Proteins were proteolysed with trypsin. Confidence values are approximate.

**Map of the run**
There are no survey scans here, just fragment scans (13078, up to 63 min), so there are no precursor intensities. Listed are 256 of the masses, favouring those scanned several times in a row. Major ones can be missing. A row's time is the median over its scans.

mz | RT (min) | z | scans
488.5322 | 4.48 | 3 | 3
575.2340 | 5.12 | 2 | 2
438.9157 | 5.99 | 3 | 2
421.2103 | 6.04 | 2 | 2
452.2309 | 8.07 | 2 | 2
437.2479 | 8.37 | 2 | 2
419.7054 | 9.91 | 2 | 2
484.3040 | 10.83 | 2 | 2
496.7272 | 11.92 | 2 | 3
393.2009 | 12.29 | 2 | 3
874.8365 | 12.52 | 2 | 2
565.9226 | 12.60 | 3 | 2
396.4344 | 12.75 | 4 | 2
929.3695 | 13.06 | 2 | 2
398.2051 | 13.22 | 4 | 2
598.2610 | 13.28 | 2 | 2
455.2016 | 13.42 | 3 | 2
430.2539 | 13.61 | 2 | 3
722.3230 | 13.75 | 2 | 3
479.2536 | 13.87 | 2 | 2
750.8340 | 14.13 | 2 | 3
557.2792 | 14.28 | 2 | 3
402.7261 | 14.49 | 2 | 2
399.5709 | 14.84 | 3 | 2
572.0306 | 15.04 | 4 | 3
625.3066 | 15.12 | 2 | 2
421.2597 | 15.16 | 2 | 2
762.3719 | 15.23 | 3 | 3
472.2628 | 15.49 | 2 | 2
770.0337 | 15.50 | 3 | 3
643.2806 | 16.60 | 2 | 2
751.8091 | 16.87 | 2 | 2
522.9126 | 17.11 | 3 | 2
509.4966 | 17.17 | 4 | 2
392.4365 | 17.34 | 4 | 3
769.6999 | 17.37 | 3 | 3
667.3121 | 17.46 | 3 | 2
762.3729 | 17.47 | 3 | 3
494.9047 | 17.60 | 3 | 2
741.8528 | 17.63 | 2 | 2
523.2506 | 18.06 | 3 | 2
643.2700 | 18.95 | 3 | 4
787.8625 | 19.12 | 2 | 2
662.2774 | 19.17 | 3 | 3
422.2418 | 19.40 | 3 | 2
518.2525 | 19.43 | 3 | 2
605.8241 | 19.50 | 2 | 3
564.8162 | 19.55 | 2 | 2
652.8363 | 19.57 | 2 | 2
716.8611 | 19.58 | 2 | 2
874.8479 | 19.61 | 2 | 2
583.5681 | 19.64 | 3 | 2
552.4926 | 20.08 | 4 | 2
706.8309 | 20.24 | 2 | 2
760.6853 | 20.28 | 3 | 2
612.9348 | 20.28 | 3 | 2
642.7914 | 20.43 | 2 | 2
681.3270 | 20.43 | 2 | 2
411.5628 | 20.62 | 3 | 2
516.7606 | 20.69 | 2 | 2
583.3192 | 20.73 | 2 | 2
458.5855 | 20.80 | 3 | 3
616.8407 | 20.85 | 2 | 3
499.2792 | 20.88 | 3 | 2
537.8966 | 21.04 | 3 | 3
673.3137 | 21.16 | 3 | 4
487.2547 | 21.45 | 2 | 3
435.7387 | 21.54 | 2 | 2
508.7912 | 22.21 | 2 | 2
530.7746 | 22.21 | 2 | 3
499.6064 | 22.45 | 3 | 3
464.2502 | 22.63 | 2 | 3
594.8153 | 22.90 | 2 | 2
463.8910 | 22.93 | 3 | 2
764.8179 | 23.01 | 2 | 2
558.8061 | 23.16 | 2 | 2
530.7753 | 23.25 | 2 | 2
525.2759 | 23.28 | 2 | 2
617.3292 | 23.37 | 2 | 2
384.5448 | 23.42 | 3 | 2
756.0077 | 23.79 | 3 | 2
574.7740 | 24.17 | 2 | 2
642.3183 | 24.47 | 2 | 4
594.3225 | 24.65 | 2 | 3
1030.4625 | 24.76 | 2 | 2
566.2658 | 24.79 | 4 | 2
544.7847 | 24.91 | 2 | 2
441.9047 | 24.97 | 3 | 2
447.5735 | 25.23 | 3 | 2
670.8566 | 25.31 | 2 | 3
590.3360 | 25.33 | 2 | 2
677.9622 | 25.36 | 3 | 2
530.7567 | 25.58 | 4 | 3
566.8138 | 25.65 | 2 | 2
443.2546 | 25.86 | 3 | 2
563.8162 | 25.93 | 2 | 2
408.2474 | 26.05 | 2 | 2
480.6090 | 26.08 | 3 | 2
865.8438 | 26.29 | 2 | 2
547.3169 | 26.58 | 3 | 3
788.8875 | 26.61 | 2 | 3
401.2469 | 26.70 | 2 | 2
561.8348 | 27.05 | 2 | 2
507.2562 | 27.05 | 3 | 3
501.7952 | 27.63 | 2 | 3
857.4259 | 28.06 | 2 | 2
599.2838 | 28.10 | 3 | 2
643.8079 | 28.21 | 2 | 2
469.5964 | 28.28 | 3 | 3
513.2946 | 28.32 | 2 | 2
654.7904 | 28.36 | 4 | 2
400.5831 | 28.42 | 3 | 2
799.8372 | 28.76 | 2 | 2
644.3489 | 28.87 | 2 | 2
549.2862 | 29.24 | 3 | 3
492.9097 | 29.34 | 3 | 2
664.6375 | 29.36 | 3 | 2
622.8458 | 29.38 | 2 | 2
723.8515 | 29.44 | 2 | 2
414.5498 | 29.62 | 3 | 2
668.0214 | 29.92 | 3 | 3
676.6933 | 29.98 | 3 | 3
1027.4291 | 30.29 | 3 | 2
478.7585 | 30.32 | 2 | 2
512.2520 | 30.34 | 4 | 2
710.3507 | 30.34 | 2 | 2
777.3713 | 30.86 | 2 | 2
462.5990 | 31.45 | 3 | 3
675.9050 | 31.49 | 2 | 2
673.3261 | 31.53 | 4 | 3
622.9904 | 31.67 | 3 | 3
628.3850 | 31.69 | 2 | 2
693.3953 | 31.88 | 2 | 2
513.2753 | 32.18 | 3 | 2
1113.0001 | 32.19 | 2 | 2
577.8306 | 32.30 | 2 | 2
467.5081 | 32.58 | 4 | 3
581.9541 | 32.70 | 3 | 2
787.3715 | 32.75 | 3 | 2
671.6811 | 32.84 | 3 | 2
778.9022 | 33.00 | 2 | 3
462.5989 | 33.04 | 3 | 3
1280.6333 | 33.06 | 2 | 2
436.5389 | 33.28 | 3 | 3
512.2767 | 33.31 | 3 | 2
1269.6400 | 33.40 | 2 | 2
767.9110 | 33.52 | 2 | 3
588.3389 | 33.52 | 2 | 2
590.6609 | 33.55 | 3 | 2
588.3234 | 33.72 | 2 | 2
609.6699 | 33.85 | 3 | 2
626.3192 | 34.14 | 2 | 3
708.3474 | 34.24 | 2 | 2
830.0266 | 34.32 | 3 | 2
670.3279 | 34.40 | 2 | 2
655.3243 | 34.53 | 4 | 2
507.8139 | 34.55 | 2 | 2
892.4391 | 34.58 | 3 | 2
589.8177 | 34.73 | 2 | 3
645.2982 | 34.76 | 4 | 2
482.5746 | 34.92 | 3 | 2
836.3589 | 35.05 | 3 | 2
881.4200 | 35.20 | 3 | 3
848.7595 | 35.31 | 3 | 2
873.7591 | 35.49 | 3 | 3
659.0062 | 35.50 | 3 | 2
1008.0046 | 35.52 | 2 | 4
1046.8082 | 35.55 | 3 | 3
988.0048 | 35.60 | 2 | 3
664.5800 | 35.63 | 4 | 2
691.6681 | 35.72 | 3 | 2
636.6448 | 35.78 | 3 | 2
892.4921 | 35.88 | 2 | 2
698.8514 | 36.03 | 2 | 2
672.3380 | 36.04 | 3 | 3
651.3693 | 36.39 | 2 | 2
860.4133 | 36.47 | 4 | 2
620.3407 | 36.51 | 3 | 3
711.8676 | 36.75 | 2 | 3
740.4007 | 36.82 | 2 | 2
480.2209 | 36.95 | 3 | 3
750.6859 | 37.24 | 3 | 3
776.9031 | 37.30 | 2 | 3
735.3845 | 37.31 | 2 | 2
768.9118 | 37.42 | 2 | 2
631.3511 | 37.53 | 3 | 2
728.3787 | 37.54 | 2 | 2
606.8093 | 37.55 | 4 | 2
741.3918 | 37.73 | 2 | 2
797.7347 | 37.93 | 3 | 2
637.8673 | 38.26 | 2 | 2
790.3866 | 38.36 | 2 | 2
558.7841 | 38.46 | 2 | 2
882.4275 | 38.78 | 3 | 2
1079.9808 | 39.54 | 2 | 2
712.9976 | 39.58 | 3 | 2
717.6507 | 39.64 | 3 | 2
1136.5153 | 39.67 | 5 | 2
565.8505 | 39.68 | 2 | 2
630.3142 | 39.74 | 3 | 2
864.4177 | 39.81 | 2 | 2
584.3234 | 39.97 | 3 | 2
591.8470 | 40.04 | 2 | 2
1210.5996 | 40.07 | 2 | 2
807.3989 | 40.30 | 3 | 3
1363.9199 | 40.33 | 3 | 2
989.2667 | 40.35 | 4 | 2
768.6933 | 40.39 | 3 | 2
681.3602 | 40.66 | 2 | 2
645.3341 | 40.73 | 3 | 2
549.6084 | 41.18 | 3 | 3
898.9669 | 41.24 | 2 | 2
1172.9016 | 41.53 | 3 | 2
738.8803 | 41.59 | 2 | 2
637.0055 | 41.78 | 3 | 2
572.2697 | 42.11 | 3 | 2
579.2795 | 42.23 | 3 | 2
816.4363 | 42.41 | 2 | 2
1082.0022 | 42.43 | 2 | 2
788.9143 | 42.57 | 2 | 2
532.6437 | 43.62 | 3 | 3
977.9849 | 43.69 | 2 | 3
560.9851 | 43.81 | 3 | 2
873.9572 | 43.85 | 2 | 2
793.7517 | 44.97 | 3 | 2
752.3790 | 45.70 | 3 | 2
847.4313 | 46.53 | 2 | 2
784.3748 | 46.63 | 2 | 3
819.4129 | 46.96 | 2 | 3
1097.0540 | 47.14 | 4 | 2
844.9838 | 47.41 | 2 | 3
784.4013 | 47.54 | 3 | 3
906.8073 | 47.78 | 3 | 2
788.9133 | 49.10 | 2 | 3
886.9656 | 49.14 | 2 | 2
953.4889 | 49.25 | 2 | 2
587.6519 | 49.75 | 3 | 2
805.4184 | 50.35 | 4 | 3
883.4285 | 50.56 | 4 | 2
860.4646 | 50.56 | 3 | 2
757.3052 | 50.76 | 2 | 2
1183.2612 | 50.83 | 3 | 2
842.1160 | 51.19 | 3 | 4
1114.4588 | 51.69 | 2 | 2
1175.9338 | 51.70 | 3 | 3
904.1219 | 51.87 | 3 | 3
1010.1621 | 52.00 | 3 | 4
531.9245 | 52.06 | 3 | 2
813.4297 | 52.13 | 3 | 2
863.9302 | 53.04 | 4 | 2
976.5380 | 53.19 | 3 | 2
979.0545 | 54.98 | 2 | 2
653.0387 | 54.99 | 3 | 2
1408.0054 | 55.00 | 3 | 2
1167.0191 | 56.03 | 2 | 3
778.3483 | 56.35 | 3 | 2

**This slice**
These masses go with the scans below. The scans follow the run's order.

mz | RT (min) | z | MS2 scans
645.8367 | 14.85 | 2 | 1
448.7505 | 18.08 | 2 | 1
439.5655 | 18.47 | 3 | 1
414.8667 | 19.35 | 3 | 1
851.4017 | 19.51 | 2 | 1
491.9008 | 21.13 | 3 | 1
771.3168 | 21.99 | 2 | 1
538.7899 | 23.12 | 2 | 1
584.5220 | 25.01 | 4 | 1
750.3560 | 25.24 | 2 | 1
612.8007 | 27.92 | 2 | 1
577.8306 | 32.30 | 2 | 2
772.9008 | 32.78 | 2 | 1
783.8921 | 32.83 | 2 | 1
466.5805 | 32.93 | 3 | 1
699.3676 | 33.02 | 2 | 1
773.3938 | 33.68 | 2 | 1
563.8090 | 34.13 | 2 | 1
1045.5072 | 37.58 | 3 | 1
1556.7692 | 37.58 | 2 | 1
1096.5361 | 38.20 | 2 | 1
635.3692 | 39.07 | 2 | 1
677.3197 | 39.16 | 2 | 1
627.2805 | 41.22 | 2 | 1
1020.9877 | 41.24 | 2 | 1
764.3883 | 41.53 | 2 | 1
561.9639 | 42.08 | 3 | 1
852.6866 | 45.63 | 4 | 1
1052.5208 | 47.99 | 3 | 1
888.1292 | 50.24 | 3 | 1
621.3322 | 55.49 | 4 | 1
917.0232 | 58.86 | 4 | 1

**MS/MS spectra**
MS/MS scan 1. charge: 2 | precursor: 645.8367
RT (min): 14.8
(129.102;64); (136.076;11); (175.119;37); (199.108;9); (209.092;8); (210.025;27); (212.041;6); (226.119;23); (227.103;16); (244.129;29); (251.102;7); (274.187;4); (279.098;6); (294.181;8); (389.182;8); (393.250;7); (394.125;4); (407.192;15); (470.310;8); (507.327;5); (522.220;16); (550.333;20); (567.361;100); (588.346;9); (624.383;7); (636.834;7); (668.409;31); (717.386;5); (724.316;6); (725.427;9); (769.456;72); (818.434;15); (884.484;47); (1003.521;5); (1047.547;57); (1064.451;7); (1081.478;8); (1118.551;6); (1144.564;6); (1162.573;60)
Match: KDYDTTPPVVR, probability 99%
Assignments:
immonium Y: 136.08
y1: 175.12
int. TP: 199.11
b2-H2O: 226.12
b2-NH3: 227.10
b2: 244.13
int. DY-CO: 251.10
y2: 274.19
int. DY: 279.10
int. PPV: 294.18
b3-H2O: 389.18
int. PPVV: 393.25
int. DYD: 394.13
b3: 407.19
y4: 470.31
b4: 522.22
y5-NH3: 550.33
y5: 567.36
parent-H2O^2+: 636.83
y6: 668.41
b6: 724.32
y7: 769.46
y8: 884.48
y9: 1047.55
y10-H2O: 1144.56
y10: 1162.57

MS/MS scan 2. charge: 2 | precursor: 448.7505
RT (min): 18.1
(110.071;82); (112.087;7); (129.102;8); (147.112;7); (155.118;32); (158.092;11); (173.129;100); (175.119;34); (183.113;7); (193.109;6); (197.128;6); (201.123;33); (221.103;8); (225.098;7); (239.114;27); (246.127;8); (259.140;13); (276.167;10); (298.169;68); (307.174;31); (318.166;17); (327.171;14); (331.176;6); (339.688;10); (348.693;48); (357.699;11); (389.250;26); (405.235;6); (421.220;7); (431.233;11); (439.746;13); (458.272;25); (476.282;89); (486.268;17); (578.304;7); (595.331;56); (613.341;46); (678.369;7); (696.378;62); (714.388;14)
Match: SITRELR, carrying a sodium ion in place of a proton (+21.982 Da) at an undetermined site, probability 90%
Assignments:
immonium R-NH3: 112.09
y1-NH3: 158.09
a2: 173.13
y1: 175.12
b2-H2O: 183.11
b2: 201.12
y4^2+: 298.17
y5-H2O^2+: 339.69
y5^2+: 348.69
y6^2+: 405.24
y3-H2O: 421.22
parent-H2O^2+: 439.75
b4: 458.27
y4-NH3: 578.30
y4: 595.33
y5-H2O: 678.37
y5: 696.38

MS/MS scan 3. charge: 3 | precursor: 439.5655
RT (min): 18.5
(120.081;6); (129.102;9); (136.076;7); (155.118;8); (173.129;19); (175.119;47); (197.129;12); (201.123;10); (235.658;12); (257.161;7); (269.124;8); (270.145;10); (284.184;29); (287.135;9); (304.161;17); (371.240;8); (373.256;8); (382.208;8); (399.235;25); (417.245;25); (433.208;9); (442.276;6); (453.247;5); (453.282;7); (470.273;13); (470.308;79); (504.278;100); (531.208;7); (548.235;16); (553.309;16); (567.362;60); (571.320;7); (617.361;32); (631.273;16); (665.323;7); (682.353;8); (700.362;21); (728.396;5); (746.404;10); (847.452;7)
Against scan 1, the neutral mass is about 26.02 Da heavier. Recurring here: scan 1's y1, y4 and y5. Moved by the same mass: that scan's b2 to 270.15, b3 to 433.21, b4 to 548.24.
Match: (+26)-KDYDTTPPVVR, probability 90%
Assignments:
immonium Y: 136.08
b1: 155.12
y1: 175.12
int. PV: 197.13
y4^2+: 235.66
y2-NH3: 257.16
b2: 270.15
y5^2+: 284.18
y3: 373.26
b3: 433.21
y4-NH3: 453.28
y4: 470.31
b4-NH3: 531.21
b4: 548.24
y5: 567.36
b5-H2O: 631.27

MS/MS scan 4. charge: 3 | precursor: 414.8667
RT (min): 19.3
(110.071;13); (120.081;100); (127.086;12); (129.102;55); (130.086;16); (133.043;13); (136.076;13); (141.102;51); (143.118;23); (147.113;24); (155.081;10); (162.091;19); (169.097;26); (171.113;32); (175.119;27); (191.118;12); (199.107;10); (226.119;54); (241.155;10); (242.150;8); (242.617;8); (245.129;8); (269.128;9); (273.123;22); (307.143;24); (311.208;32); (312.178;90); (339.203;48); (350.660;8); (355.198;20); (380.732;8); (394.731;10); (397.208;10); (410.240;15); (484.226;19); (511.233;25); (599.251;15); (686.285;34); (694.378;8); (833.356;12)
Match: (+26)-AAGLAFSDGDHR, probability 90%
Assignments:
immonium H: 110.07
immonium F: 120.08
a2: 141.10
int. GL-CO: 143.12
b2: 169.10
int. GL: 171.11
y1: 175.12
b3: 226.12
int. AGL: 242.15
y4^2+: 242.62
a4: 311.21
y2: 312.18
b4: 339.20
b5: 410.24
y4: 484.23
y5: 599.25
y6: 686.29
y7: 833.36

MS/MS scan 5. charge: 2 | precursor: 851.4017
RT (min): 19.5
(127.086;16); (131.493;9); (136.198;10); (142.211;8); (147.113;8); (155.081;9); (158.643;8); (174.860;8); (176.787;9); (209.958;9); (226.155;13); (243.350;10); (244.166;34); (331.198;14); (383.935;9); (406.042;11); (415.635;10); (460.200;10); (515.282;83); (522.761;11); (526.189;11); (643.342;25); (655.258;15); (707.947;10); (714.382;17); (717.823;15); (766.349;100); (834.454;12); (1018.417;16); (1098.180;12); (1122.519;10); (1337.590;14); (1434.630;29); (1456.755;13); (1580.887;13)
Match: LGPPSEEDYAQPSSPK, probability 99%
Assignments:
int. GP-CO: 127.09
y1: 147.11
int. GP: 155.08
y2-H2O: 226.16
y2: 244.17
y3: 331.20
y5: 515.28
y6: 643.34
int. PPSEED: 655.26
y7: 714.38
y13^2+: 717.82
y14^2+: 766.35
y12: 1337.59
y13: 1434.63

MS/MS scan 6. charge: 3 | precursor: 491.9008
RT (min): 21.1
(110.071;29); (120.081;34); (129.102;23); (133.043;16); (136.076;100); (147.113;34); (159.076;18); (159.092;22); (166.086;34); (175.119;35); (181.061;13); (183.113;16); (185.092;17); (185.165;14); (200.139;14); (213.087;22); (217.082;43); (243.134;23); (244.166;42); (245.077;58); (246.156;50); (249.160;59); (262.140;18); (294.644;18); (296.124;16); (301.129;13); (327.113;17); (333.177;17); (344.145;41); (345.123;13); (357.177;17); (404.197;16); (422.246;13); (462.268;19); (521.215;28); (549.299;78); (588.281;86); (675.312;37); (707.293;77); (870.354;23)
Match: DEVLENVSPSC(cam)PK, probability 99%
Assignments:
y1-H2O: 129.10
immonium C(cam): 133.04
y1: 147.11
a2: 217.08
y2: 244.17
b2: 245.08
y5^2+: 294.64
int. PSC(cam)-H2O: 327.11
b3: 344.15
int. PSC(cam): 345.12
int. LEN: 357.18
y3: 404.20
y5: 588.28
y6: 675.31

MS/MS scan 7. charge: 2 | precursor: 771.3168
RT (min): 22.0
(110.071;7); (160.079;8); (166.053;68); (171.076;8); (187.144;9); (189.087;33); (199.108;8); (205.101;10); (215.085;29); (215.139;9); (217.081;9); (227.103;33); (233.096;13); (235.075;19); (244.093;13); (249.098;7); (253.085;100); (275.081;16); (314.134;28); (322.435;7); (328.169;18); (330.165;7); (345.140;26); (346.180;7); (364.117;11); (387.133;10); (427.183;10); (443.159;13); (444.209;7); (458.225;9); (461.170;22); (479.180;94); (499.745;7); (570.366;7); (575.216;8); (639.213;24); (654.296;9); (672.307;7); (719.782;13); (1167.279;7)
Match: MTITDQVNC(cam)PESM(ox), probability 99%
Assignments:
y1: 166.05
int. TI-CO: 187.14
y2-CH4SO: 189.09
int. PE-CO: 199.11
a2: 205.10
b2-H2O: 215.09
int. TI: 215.14
int. TD: 217.08
int. PE: 227.10
b2: 233.10
y2-H2O: 235.08
int. DQ: 244.09
y2: 253.09
int. NC(cam): 275.08
int. PES: 314.13
b3-H2O: 328.17
int. ITD: 330.17
int. TDQ: 345.14
b3: 346.18
y3-H2O: 364.12
int. C(cam)PE: 387.13
int. TDQV: 444.21
int. ITDQ: 458.23
y4-H2O: 461.17
y4: 479.18
y5-CH4SO: 575.22
y5: 639.21
b6-H2O: 672.31

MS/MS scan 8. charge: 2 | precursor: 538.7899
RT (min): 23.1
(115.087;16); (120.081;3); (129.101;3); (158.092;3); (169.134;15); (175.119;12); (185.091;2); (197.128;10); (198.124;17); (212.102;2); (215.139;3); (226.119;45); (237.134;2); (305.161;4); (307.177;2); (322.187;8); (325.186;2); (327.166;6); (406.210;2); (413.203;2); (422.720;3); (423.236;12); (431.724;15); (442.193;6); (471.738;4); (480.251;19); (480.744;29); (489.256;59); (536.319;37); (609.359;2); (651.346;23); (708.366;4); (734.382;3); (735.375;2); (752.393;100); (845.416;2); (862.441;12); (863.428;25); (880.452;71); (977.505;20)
Match: VPQTDLTFR, probability 99%
Assignments:
immonium F: 120.08
y1-NH3: 158.09
a2: 169.13
y1: 175.12
b2: 197.13
int. PQ-CO: 198.12
int. LT: 215.14
int. PQ: 226.12
y2-NH3: 305.16
b3-H2O: 307.18
y2: 322.19
b3: 325.19
int. PQT: 327.17
y3-NH3: 406.21
y3: 423.24
y7-H2O^2+: 431.72
int. PQTD: 442.19
y8-H2O^2+: 480.25
y8-NH3^2+: 480.74
y8^2+: 489.26
y4: 536.32
y5: 651.35
y6-H2O: 734.38
y6: 752.39
y7-H2O: 862.44
y7-NH3: 863.43
y7: 880.45
y8: 977.51

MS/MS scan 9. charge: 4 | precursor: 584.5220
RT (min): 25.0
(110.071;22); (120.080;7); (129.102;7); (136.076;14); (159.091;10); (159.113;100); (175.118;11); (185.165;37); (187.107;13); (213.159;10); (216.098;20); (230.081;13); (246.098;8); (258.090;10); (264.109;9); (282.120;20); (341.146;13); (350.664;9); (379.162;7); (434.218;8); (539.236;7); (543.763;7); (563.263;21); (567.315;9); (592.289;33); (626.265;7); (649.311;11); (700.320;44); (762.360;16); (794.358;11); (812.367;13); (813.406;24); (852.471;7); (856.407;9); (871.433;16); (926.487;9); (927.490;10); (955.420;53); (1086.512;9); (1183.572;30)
Match: SVGSHWASPENPC(cam)LIHEC(cam)VR, probability 99%
Assignments:
immonium H: 110.07
immonium W: 159.09
a2: 159.11
y1: 175.12
b2: 187.11
int. PC(cam): 258.09
int. GSH-H2O: 264.11
int. GSH: 282.12
int. PEN: 341.15
y5^2+: 350.66
y3: 434.22
y8^2+: 543.76
y4: 563.26
y9^2+: 592.29
y10^2+: 649.31
y5: 700.32
y12^2+: 762.36
b8-H2O: 794.36
b8: 812.37
y6: 813.41
y7: 926.49
y7 isotope: 927.49
y8: 1086.51
y9: 1183.57

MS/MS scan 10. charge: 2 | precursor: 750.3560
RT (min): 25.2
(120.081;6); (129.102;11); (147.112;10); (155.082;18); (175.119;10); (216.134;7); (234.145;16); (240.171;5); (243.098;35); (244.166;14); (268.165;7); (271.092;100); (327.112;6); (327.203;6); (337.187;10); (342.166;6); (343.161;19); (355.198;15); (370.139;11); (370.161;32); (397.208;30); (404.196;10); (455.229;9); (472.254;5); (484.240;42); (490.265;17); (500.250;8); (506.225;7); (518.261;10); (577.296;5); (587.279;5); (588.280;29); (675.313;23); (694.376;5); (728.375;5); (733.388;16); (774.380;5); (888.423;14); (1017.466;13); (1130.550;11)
Compared with scan 6, the neutral mass is about 26.02 Da heavier. The peaks in common include scan 6's y1, y2, y3, y5 and y6. Shifted by that mass: scan 6's b2 to 271.09, b3 to 370.16.
Match: (+26)-DEVLENVSPSC(cam)PK, probability 85% / anything else, probability 15%
Assignments:
y1-H2O: 129.10
y1: 147.11
a2: 243.10
y2: 244.17
b2: 271.09
a3: 342.17
int. ENV: 343.16
b3: 370.16
y3: 404.20
y5: 588.28
y6: 675.31
y7: 774.38
y8: 888.42
y9: 1017.47
y10: 1130.55

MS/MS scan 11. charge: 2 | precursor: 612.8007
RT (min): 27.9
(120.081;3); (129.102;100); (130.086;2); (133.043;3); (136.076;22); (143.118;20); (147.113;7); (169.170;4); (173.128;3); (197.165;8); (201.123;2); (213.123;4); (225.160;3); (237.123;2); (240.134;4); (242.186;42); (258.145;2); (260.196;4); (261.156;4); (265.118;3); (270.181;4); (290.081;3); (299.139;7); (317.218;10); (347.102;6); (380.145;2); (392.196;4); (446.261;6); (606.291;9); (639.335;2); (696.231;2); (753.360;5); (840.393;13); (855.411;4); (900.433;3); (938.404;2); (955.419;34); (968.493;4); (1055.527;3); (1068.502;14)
Match: (cam)-VLDSFC(cam)EGLK, probability 90%
Assignments:
immonium F: 120.08
a1: 129.10
y1-NH3: 130.09
immonium C(cam): 133.04
y1: 147.11
a2: 242.19
y2: 260.20
b2: 270.18
int. C(cam)E: 290.08
y3: 317.22
int. C(cam)EG: 347.10
y4: 446.26
y5: 606.29
y6: 753.36
y7: 840.39
y8: 955.42
y9: 1068.50

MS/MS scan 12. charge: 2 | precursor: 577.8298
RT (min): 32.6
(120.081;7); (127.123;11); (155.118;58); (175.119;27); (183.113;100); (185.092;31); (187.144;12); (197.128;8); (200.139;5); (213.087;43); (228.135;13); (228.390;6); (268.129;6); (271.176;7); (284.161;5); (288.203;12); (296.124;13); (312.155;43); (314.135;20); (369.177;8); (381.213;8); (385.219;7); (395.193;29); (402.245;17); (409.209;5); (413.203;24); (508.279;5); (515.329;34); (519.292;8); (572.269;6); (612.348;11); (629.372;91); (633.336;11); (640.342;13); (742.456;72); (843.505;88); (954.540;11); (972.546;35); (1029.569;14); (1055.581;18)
Match: (+26)-VGETLNLNLR, probability 90%
Assignments:
a2: 155.12
y1: 175.12
b2: 183.11
int. LN-CO: 200.14
int. LN: 228.14
y2-NH3: 271.18
a3: 284.16
y2: 288.20
b3: 312.16
y3-NH3: 385.22
b4-H2O: 395.19
y3: 402.25
b4: 413.20
b5-H2O: 508.28
y4: 515.33
y5-NH3: 612.35
y5: 629.37
y6: 742.46
y7: 843.51
y8-H2O: 954.54
y8: 972.55
y9: 1029.57

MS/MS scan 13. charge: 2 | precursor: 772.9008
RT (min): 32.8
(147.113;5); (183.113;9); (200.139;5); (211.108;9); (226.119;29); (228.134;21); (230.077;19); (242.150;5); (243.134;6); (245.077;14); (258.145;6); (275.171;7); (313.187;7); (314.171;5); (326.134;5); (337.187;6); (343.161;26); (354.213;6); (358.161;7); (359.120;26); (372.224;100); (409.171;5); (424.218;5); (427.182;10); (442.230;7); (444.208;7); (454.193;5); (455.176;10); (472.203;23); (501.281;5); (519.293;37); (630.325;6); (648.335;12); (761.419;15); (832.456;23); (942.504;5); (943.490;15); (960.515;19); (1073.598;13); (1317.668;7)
Match: INDEIQALEFPQK, probability 99%
Assignments:
y1: 147.11
a2: 200.14
b2-NH3: 211.11
int. PQ: 226.12
b2: 228.13
int. ND: 230.08
int. IQ: 242.15
int. EI: 243.13
int. DE: 245.08
y2-NH3: 258.15
y2: 275.17
int. IQA: 313.19
int. ALE: 314.17
b3-NH3: 326.13
b3: 343.16
y3-H2O: 354.21
int. DEI: 358.16
int. NDE: 359.12
y3: 372.22
int. EIQA: 442.23
a4: 444.21
b4-H2O: 454.19
b4-NH3: 455.18
b4: 472.20
y4-H2O: 501.28
y4: 519.29
y5-H2O: 630.33
y5: 648.34
y6: 761.42
y7: 832.46
y8-H2O: 942.50
y8-NH3: 943.49
y8: 960.52
y9: 1073.60
y11: 1317.67

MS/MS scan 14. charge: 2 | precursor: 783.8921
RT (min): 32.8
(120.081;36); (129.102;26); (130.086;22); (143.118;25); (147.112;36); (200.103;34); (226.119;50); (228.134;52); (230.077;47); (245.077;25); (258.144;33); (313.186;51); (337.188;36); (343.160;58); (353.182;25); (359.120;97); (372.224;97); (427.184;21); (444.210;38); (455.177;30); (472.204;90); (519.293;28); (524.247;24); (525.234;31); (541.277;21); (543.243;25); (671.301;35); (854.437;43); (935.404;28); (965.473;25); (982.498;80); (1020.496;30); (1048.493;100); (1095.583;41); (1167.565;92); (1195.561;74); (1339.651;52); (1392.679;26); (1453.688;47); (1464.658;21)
Against scan 13, this peptide measures about 21.98 Da heavier. The peaks in common include scan 13's b2, b3, b4, y1, y3 and y4. Moved by the same mass: scan 13's y7 to 854.44, y8 to 982.50, y9 to 1095.58, y11 to 1339.65.
Match: INDEIQALEFPQK, carrying a sodium ion in place of a proton (+21.982 Da) at an undetermined site, probability 90%
Assignments:
immonium F: 120.08
y1-H2O: 129.10
y1-NH3: 130.09
y1: 147.11
int. QA: 200.10
int. PQ: 226.12
b2: 228.13
int. ND: 230.08
int. DE: 245.08
y2-NH3: 258.14
int. IQA: 313.19
b3: 343.16
int. NDE: 359.12
y3: 372.22
a4: 444.21
b4-NH3: 455.18
b4: 472.20
y4: 519.29
y7: 854.44
y8-NH3: 965.47
y8: 982.50
a9: 1020.50
b9: 1048.49
y9: 1095.58
a10: 1167.57
b10: 1195.56
y11: 1339.65
y12: 1453.69

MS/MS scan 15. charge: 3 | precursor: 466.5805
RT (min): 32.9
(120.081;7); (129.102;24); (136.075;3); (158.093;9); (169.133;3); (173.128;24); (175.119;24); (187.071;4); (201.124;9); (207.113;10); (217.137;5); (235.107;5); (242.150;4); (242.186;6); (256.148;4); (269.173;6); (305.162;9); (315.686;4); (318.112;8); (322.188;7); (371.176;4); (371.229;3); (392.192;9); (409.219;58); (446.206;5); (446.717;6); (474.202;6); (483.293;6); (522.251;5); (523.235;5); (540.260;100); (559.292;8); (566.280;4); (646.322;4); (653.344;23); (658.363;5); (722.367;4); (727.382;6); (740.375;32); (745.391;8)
Match: LKEGMVSIMSFR, probability 95%
Assignments:
immonium F: 120.08
y1-NH3: 158.09
int. SI-CO: 173.13
y1: 175.12
int. EG: 187.07
int. SI: 201.12
int. SF-CO: 207.11
int. SF: 235.11
b2: 242.19
y2-NH3: 305.16
int. EGM: 318.11
y2: 322.19
b3: 371.23
y3-NH3: 392.19
y3: 409.22
int. KEGM: 446.21
y4-H2O: 522.25
y4-NH3: 523.24
y4: 540.26
b5: 559.29
y5: 653.34
b6: 658.36
y6-H2O: 722.37
b7-H2O: 727.38
y6: 740.38
b7: 745.39

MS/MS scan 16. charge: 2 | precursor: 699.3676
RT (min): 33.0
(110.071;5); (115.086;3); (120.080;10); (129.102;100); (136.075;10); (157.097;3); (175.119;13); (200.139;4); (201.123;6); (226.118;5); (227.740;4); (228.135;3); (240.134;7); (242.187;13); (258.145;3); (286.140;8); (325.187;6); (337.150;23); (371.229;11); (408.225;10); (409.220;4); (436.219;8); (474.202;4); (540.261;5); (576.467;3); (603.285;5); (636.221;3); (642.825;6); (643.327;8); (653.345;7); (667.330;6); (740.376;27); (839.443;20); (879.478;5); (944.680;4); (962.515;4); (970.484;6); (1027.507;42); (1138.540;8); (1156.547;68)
Same neutral mass as scan 15, at another charge and at about the same time. The peaks in common include scan 15's b2, b3, y1, y3, y4, y5 and y6.
Match: LKEGMVSIMSFR, probability 99%
Assignments:
immonium F: 120.08
y1: 175.12
int. SI: 201.12
int. KE-H2O: 240.13
b2: 242.19
int. KE: 258.15
b3: 371.23
y3: 409.22
y4: 540.26
y11^2+: 642.83
y11^2+ isotope: 643.33
y5: 653.35
y6: 740.38
y7: 839.44
y8: 970.48
y9: 1027.51
y10-H2O: 1138.54
y10: 1156.55

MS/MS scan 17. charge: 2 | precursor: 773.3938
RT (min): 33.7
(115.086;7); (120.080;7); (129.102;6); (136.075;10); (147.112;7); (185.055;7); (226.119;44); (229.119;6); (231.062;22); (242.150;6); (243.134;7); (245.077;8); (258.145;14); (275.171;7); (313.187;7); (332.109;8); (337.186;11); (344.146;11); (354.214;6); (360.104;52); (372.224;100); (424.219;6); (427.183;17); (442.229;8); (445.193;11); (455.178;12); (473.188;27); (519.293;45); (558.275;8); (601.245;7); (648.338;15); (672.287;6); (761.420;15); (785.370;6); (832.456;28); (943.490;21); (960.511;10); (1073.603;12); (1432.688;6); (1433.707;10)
Relative to scan 13, this peptide measures about 0.99 Da heavier. Shared peaks include that scan's y2, y3, y4, y5, y6, y7, y8 and y9. Shifted by that mass: that scan's b2 to 229.12, b3 to 344.15, b4 to 473.19.
Match: IN(deam)DEIQALEFPQK, probability 99%
Assignments:
immonium F: 120.08
y1-H2O: 129.10
y1: 147.11
int. PQ: 226.12
b2: 229.12
int. N(deam)D: 231.06
int. IQ: 242.15
int. EI: 243.13
int. DE: 245.08
y2-NH3: 258.15
y2: 275.17
int. IQA: 313.19
b3: 344.15
y3-H2O: 354.21
int. N(deam)DE: 360.10
y3: 372.22
int. EIQA: 442.23
a4: 445.19
b4-H2O: 455.18
b4: 473.19
y4: 519.29
y5: 648.34
y6: 761.42
b7: 785.37
y7: 832.46
y8-NH3: 943.49
y8: 960.51
y9: 1073.60
y12: 1432.69

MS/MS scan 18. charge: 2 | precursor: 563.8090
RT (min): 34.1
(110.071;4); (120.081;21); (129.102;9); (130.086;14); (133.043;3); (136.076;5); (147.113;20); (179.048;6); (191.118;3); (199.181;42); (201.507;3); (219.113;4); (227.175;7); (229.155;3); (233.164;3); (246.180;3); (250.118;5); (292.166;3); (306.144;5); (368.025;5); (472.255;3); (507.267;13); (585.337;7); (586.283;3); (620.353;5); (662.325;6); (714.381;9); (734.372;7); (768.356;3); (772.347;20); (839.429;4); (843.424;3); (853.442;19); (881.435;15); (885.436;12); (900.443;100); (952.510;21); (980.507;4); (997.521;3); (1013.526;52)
Match: no reliable match

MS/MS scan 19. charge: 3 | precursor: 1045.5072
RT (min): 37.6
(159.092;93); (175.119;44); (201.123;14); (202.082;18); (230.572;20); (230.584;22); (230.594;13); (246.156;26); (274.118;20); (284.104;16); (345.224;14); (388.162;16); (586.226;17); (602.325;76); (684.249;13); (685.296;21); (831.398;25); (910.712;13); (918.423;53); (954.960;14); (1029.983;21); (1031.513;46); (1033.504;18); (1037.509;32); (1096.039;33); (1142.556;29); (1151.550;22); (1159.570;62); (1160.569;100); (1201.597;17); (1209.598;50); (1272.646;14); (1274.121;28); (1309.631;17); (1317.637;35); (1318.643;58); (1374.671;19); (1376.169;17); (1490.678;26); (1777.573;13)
Match: none found

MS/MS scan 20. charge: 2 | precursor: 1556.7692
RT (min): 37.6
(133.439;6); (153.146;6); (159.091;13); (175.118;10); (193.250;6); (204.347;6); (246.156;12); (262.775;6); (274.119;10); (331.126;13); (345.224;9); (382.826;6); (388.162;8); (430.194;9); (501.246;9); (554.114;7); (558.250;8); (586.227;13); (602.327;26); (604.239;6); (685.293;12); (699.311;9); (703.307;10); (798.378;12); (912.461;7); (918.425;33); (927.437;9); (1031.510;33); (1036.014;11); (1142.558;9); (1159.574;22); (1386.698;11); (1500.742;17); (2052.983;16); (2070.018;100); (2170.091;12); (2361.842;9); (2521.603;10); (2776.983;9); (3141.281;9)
Match: ISWNSEVQVPSGSLQNNIQLSNDQEVAR, probability 90%
Assignments:
immonium W: 159.09
y1: 175.12
y2: 246.16
int. SW: 274.12
int. NSE: 331.13
y3: 345.22
int. SWN: 388.16
int. NSEV: 430.19
b4: 501.25
y5: 602.33
b6-H2O: 699.31
b7-H2O: 798.38
y8: 918.43
y9: 1031.51
y10-NH3: 1142.56
y10: 1159.57
y12: 1386.70
y13: 1500.74
y19-NH3: 2052.98
y19: 2070.02

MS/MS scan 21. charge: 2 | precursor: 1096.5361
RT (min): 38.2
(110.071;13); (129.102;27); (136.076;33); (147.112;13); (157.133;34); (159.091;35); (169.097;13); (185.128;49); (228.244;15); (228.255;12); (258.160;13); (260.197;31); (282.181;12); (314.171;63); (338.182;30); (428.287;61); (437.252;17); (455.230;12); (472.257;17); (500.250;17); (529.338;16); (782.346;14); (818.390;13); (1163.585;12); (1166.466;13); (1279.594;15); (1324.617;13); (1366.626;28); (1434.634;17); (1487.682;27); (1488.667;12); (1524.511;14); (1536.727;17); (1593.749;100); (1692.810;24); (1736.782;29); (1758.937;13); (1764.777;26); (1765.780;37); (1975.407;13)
Match: ALEWVGEISGGGDTDYNPALK, probability 90%
Assignments:
y1-H2O: 129.10
immonium Y: 136.08
y1: 147.11
a2: 157.13
immonium W: 159.09
int. PA: 169.10
b2: 185.13
y2: 260.20
int. PAL: 282.18
b3: 314.17
y4: 428.29
a4: 472.26
b4: 500.25
b15: 1487.68
y15: 1536.73
y16: 1593.75
y17: 1692.81
a17: 1736.78
b17: 1764.78
b17 isotope: 1765.78

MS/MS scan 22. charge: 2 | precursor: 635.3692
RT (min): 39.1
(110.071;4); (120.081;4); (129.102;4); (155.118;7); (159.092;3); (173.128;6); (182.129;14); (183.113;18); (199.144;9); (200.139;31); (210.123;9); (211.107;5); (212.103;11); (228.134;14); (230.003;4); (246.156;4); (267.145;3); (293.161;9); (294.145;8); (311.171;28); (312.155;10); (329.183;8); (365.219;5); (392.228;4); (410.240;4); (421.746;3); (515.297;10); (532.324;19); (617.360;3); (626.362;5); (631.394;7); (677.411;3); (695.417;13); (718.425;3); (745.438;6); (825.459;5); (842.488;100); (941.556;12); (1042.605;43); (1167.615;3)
Match: QVTVPNVPIRF, probability 99%
Assignments:
immonium F: 120.08
a2: 200.14
b2-H2O: 210.12
b2-NH3: 211.11
int. PN: 212.10
b2: 228.13
b3-H2O: 311.17
b3-NH3: 312.16
b3: 329.18
b4-H2O: 410.24
y7^2+: 421.75
y4-NH3: 515.30
y4: 532.32
parent-H2O^2+: 626.36
y5: 631.39
int. PNVPIR: 677.41
y6: 745.44
y7-NH3: 825.46
y7: 842.49
y8: 941.56
y9: 1042.61

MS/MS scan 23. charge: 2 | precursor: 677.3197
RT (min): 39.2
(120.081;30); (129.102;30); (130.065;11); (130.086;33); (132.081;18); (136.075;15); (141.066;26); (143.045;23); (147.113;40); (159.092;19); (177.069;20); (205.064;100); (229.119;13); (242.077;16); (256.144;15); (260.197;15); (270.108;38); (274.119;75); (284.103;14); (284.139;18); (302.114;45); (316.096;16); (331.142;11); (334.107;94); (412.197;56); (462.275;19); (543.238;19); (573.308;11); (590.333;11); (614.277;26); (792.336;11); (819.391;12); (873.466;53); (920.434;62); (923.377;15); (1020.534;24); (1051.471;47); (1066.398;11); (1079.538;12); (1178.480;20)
Match: M(ox)GEFPWQMAIK, probability 99%
Assignments:
immonium F: 120.08
y1-H2O: 129.10
y1-NH3: 130.09
b2-CH4SO: 141.07
y1: 147.11
immonium W: 159.09
a2: 177.07
b2: 205.06
int. PW-CO: 256.14
y2: 260.20
b3-CH4SO: 270.11
int. PW: 284.14
b3-H2O: 316.10
int. QMA: 331.14
b3: 334.11
int. PWQ: 412.20
y4: 462.28
int. PWQM: 543.24
y5-NH3: 573.31
y5: 590.33
int. PWQMA: 614.28
y7: 873.47
y8: 1020.53

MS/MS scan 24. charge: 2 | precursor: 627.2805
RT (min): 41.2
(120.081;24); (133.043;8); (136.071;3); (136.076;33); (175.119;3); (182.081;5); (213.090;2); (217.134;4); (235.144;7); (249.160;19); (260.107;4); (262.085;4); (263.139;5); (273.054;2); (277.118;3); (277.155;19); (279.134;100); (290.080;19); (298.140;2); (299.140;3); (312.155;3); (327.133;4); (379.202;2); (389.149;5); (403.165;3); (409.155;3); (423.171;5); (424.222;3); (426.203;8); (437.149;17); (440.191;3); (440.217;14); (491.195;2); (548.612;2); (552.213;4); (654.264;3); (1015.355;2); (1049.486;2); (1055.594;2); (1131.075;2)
Match: LYYVC(cam)EFPY, probability 99%
Assignments:
immonium F: 120.08
immonium C(cam): 133.04
immonium Y: 136.08
y1: 182.08
int. YV-CO: 235.14
a2: 249.16
int. VC(cam): 260.11
int. C(cam)E-CO: 262.09
int. YV: 263.14
int. EF: 277.12
b2: 277.16
y2: 279.13
int. C(cam)E: 290.08
int. YY-CO: 299.14
int. YY: 327.13
int. VC(cam)E: 389.15
int. YVC(cam): 423.17
y3: 426.20
int. C(cam)EF: 437.15
b3: 440.22
int. YVC(cam)E: 552.21

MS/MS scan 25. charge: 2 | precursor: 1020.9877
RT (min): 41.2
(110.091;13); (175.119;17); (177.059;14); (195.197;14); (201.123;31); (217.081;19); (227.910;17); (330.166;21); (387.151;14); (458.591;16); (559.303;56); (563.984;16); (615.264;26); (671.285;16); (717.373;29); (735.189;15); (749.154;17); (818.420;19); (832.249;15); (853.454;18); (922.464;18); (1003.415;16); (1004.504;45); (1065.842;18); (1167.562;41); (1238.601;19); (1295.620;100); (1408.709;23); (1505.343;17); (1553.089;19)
Match: DITDTSIGAYWTSAPGMVR, probability 99%
Assignments:
y1: 175.12
a2: 201.12
int. TD: 217.08
b3: 330.17
y5: 559.30
b6-H2O: 615.26
y7: 717.37
y8: 818.42
y9: 1004.50
y10: 1167.56
y11: 1238.60
y12: 1295.62
y13: 1408.71

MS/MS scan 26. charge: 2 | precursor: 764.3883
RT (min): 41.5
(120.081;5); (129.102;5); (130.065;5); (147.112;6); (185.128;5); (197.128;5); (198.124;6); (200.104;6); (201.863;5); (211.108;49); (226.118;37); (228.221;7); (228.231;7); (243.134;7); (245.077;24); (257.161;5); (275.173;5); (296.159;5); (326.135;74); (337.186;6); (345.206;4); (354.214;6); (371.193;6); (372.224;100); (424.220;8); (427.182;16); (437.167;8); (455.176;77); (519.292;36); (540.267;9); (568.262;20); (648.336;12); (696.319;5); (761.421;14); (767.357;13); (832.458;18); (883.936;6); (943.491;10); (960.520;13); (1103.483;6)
Against scan 13, the neutral mass is about 17.03 Da lighter. Shared peaks include scan 13's y1, y2, y3, y4, y5, y6, y7 and y8. Moved by the same mass: scan 13's b2 to 211.11, b3 to 326.14, b4 to 455.18.
Match: IN(-nh3)DEIQALEFPQK, probability 75% / anything else, probability 25%
Assignments:
immonium F: 120.08
y1-H2O: 129.10
y1: 147.11
int. AL: 185.13
int. PQ-CO: 198.12
int. QA: 200.10
b2: 211.11
int. PQ: 226.12
int. EI: 243.13
int. DE: 245.08
y2-H2O: 257.16
y2: 275.17
b3: 326.14
y3-H2O: 354.21
int. EIQ: 371.19
y3: 372.22
a4: 427.18
b4-H2O: 437.17
b4: 455.18
y4: 519.29
a5: 540.27
b5: 568.26
y5: 648.34
b6: 696.32
y6: 761.42
b7: 767.36
y7: 832.46
y8-NH3: 943.49
y8: 960.52

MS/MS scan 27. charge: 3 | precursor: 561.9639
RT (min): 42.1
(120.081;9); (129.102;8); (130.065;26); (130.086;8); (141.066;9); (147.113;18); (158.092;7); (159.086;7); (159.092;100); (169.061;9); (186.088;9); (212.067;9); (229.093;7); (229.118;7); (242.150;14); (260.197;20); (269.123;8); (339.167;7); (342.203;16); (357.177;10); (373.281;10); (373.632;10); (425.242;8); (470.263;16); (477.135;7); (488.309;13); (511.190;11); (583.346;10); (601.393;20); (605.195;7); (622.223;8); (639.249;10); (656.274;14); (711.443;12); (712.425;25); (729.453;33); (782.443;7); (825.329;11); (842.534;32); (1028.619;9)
Match: ANNNNQWLQIDLLK, probability 99%
Assignments:
y1-H2O: 129.10
y1-NH3: 130.09
y1: 147.11
a2: 158.09
immonium W: 159.09
b2-NH3: 169.06
b2: 186.09
int. NN: 229.09
int. ID: 229.12
int. LQ: 242.15
y2: 260.20
int. IDL: 342.20
int. QID: 357.18
y3: 373.28
int. LQID: 470.26
y4: 488.31
b5-NH3: 511.19
y5: 601.39
b6-NH3: 639.25
b6: 656.27
y6-H2O: 711.44
y6-NH3: 712.43
y6: 729.45
b7-NH3: 825.33
y7: 842.53
y8: 1028.62

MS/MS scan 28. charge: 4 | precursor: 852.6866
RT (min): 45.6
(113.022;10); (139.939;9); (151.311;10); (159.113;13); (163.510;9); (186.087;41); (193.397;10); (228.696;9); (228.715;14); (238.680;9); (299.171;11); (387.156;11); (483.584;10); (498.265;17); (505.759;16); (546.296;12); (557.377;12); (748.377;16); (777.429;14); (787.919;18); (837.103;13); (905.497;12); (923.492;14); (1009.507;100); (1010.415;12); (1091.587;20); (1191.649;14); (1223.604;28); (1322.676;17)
Match: ANLGPQLTQVSVLQYGSNTNVDVPWDIHVDK, probability 60% / anything else, probability 40%
Assignments:
b2: 186.09
b3: 299.17
y4: 498.27
int. PWDIHV: 748.38
b8-H2O: 777.43
b9: 923.49
y8: 1009.51
b11-H2O: 1091.59
y10: 1223.60
y11: 1322.68

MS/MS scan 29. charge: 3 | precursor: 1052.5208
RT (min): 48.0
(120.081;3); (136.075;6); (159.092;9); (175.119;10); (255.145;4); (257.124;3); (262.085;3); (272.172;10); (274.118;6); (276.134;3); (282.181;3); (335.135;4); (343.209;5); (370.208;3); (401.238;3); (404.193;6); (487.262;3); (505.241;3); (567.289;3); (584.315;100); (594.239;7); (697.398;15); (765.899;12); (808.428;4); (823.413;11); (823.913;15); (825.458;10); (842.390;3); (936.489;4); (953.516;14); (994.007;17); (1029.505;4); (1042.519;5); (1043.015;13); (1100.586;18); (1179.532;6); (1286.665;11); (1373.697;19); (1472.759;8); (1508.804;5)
Match: VSITC(cam)SGSSSNVGLGNYVSWFQQIPGSAPR, probability 90%
Assignments:
immonium F: 120.08
immonium Y: 136.08
immonium W: 159.09
y1: 175.12
y2-NH3: 255.15
int. QQ: 257.12
int. TC(cam): 262.09
y2: 272.17
int. SW: 274.12
int. FQ: 276.13
b3-H2O: 282.18
int. GNY: 335.14
y3: 343.21
int. QQI: 370.21
b4: 401.24
int. FQQ: 404.19
y5: 487.26
y6-NH3: 567.29
y6: 584.32
y7: 697.40
y8-NH3: 808.43
y8: 825.46
y9-NH3: 936.49
y9: 953.52
y10: 1100.59
b12: 1179.53
y11: 1286.67
y12: 1373.70
y13: 1472.76

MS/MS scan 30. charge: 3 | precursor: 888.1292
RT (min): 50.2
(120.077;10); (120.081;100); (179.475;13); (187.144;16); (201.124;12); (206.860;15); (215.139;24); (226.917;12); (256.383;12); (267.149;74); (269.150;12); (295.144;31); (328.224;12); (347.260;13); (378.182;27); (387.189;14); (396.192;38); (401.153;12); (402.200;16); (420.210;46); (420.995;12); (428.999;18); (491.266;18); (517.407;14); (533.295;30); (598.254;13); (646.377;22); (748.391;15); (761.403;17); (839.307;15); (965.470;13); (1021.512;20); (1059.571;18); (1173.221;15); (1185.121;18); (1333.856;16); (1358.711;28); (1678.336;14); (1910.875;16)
Match: FFTLLSGSLNSHGLELNADILGTDK, probability 90%
Assignments:
immonium F: 120.08
int. TL-CO: 187.14
int. LS: 201.12
int. TL: 215.14
y5^2+: 267.15
b2: 295.14
int. TLL: 328.22
b3-H2O: 378.18
int. LGTD: 387.19
b3: 396.19
y4-H2O: 402.20
y4: 420.21
b4-H2O: 491.27
y5: 533.30
y6: 646.38
y14^2+: 748.39
y7: 761.40
y10: 1059.57
y13: 1358.71

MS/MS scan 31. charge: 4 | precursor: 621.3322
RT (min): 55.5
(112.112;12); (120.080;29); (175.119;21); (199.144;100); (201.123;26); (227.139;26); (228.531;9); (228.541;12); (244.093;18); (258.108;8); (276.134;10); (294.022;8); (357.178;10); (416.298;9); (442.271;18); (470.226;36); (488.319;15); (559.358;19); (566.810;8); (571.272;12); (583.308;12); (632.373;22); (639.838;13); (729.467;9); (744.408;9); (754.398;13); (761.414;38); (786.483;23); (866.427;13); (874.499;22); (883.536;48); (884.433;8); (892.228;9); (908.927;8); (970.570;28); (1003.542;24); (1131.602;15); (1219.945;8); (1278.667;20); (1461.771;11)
Match: unassigned
Several fragments fit a peptide of similar m/z: VTASDPLEALGSEGALSPGGLASLLR (4+), giving y1 175.12, b2 201.12, y4 488.32, y5 559.36, b6 571.27, y7 729.47, y8 786.48, y9 883.54, b9 884.43, y10 970.57

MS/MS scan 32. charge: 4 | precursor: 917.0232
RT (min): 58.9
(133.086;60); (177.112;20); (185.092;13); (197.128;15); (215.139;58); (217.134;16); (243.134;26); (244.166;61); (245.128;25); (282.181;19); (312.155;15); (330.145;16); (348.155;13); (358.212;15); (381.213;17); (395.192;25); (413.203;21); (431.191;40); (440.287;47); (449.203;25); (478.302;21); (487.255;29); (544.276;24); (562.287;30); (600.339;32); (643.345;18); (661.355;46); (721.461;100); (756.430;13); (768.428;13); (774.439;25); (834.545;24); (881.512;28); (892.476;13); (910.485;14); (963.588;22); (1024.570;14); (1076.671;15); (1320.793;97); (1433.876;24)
Match: EISTPSITVLGSSISVPSYTLVLPFLELPALPVPK, probability 90%
Assignments:
int. PS: 185.09
int. VP: 197.13
a2: 215.14
int. PF-CO: 217.13
b2: 243.13
y2: 244.17
int. PF: 245.13
int. LPA: 282.18
b3-H2O: 312.16
int. PSY-H2O: 330.15
int. PSY: 348.16
int. LPF: 358.21
b4-H2O: 413.20
y4: 440.29
int. PSYT: 449.20
int. PALPV: 478.30
int. PFLE: 487.26
int. PSYTL: 562.29
int. PFLEL: 600.34
int. PSYTLV: 661.36
y7: 721.46
y8: 834.55
b9-H2O: 910.49
y9: 963.59
y10: 1076.67
y12: 1320.79
y13: 1433.88

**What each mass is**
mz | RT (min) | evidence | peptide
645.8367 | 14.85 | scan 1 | KDYDTTPPVVR
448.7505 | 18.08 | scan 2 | SITRELR + a sodium ion in place of a proton (+21.982 Da) (site open)
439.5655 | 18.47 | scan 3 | (+26)-KDYDTTPPVVR
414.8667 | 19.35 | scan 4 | (+26)-AAGLAFSDGDHR
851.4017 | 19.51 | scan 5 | LGPPSEEDYAQPSSPK
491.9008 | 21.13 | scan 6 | DEVLENVSPSC(cam)PK
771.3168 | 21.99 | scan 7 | MTITDQVNC(cam)PESM(ox)
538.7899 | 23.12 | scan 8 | VPQTDLTFR
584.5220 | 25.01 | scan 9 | SVGSHWASPENPC(cam)LIHEC(cam)VR
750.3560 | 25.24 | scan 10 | (+26)-DEVLENVSPSC(cam)PK
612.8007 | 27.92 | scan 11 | (cam)-VLDSFC(cam)EGLK
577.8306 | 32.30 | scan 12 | (+26)-VGETLNLNLR
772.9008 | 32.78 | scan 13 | INDEIQALEFPQK
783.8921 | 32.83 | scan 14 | INDEIQALEFPQK with a sodium ion in place of a proton (+21.982 Da) (unlocalised)
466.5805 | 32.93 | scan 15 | LKEGMVSIMSFR
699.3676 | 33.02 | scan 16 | LKEGMVSIMSFR
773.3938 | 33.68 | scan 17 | IN(deam)DEIQALEFPQK
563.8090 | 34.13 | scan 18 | unknown
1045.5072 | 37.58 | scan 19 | unknown
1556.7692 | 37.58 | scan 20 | ISWNSEVQVPSGSLQNNIQLSNDQEVAR
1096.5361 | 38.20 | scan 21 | ALEWVGEISGGGDTDYNPALK
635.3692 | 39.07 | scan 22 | QVTVPNVPIRF
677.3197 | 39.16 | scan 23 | M(ox)GEFPWQMAIK
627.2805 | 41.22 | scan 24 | LYYVC(cam)EFPY
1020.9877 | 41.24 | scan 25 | DITDTSIGAYWTSAPGMVR
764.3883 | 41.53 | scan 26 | IN(-nh3)DEIQALEFPQK (uncertain)
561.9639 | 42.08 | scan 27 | ANNNNQWLQIDLLK
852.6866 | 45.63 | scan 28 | ANLGPQLTQVSVLQYGSNTNVDVPWDIHVDK (uncertain)
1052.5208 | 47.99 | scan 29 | VSITC(cam)SGSSSNVGLGNYVSWFQQIPGSAPR
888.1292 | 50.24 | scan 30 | FFTLLSGSLNSHGLELNADILGTDK
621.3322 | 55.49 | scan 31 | unknown
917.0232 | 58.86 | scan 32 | EISTPSITVLGSSISVPSYTLVLPFLELPALPVPK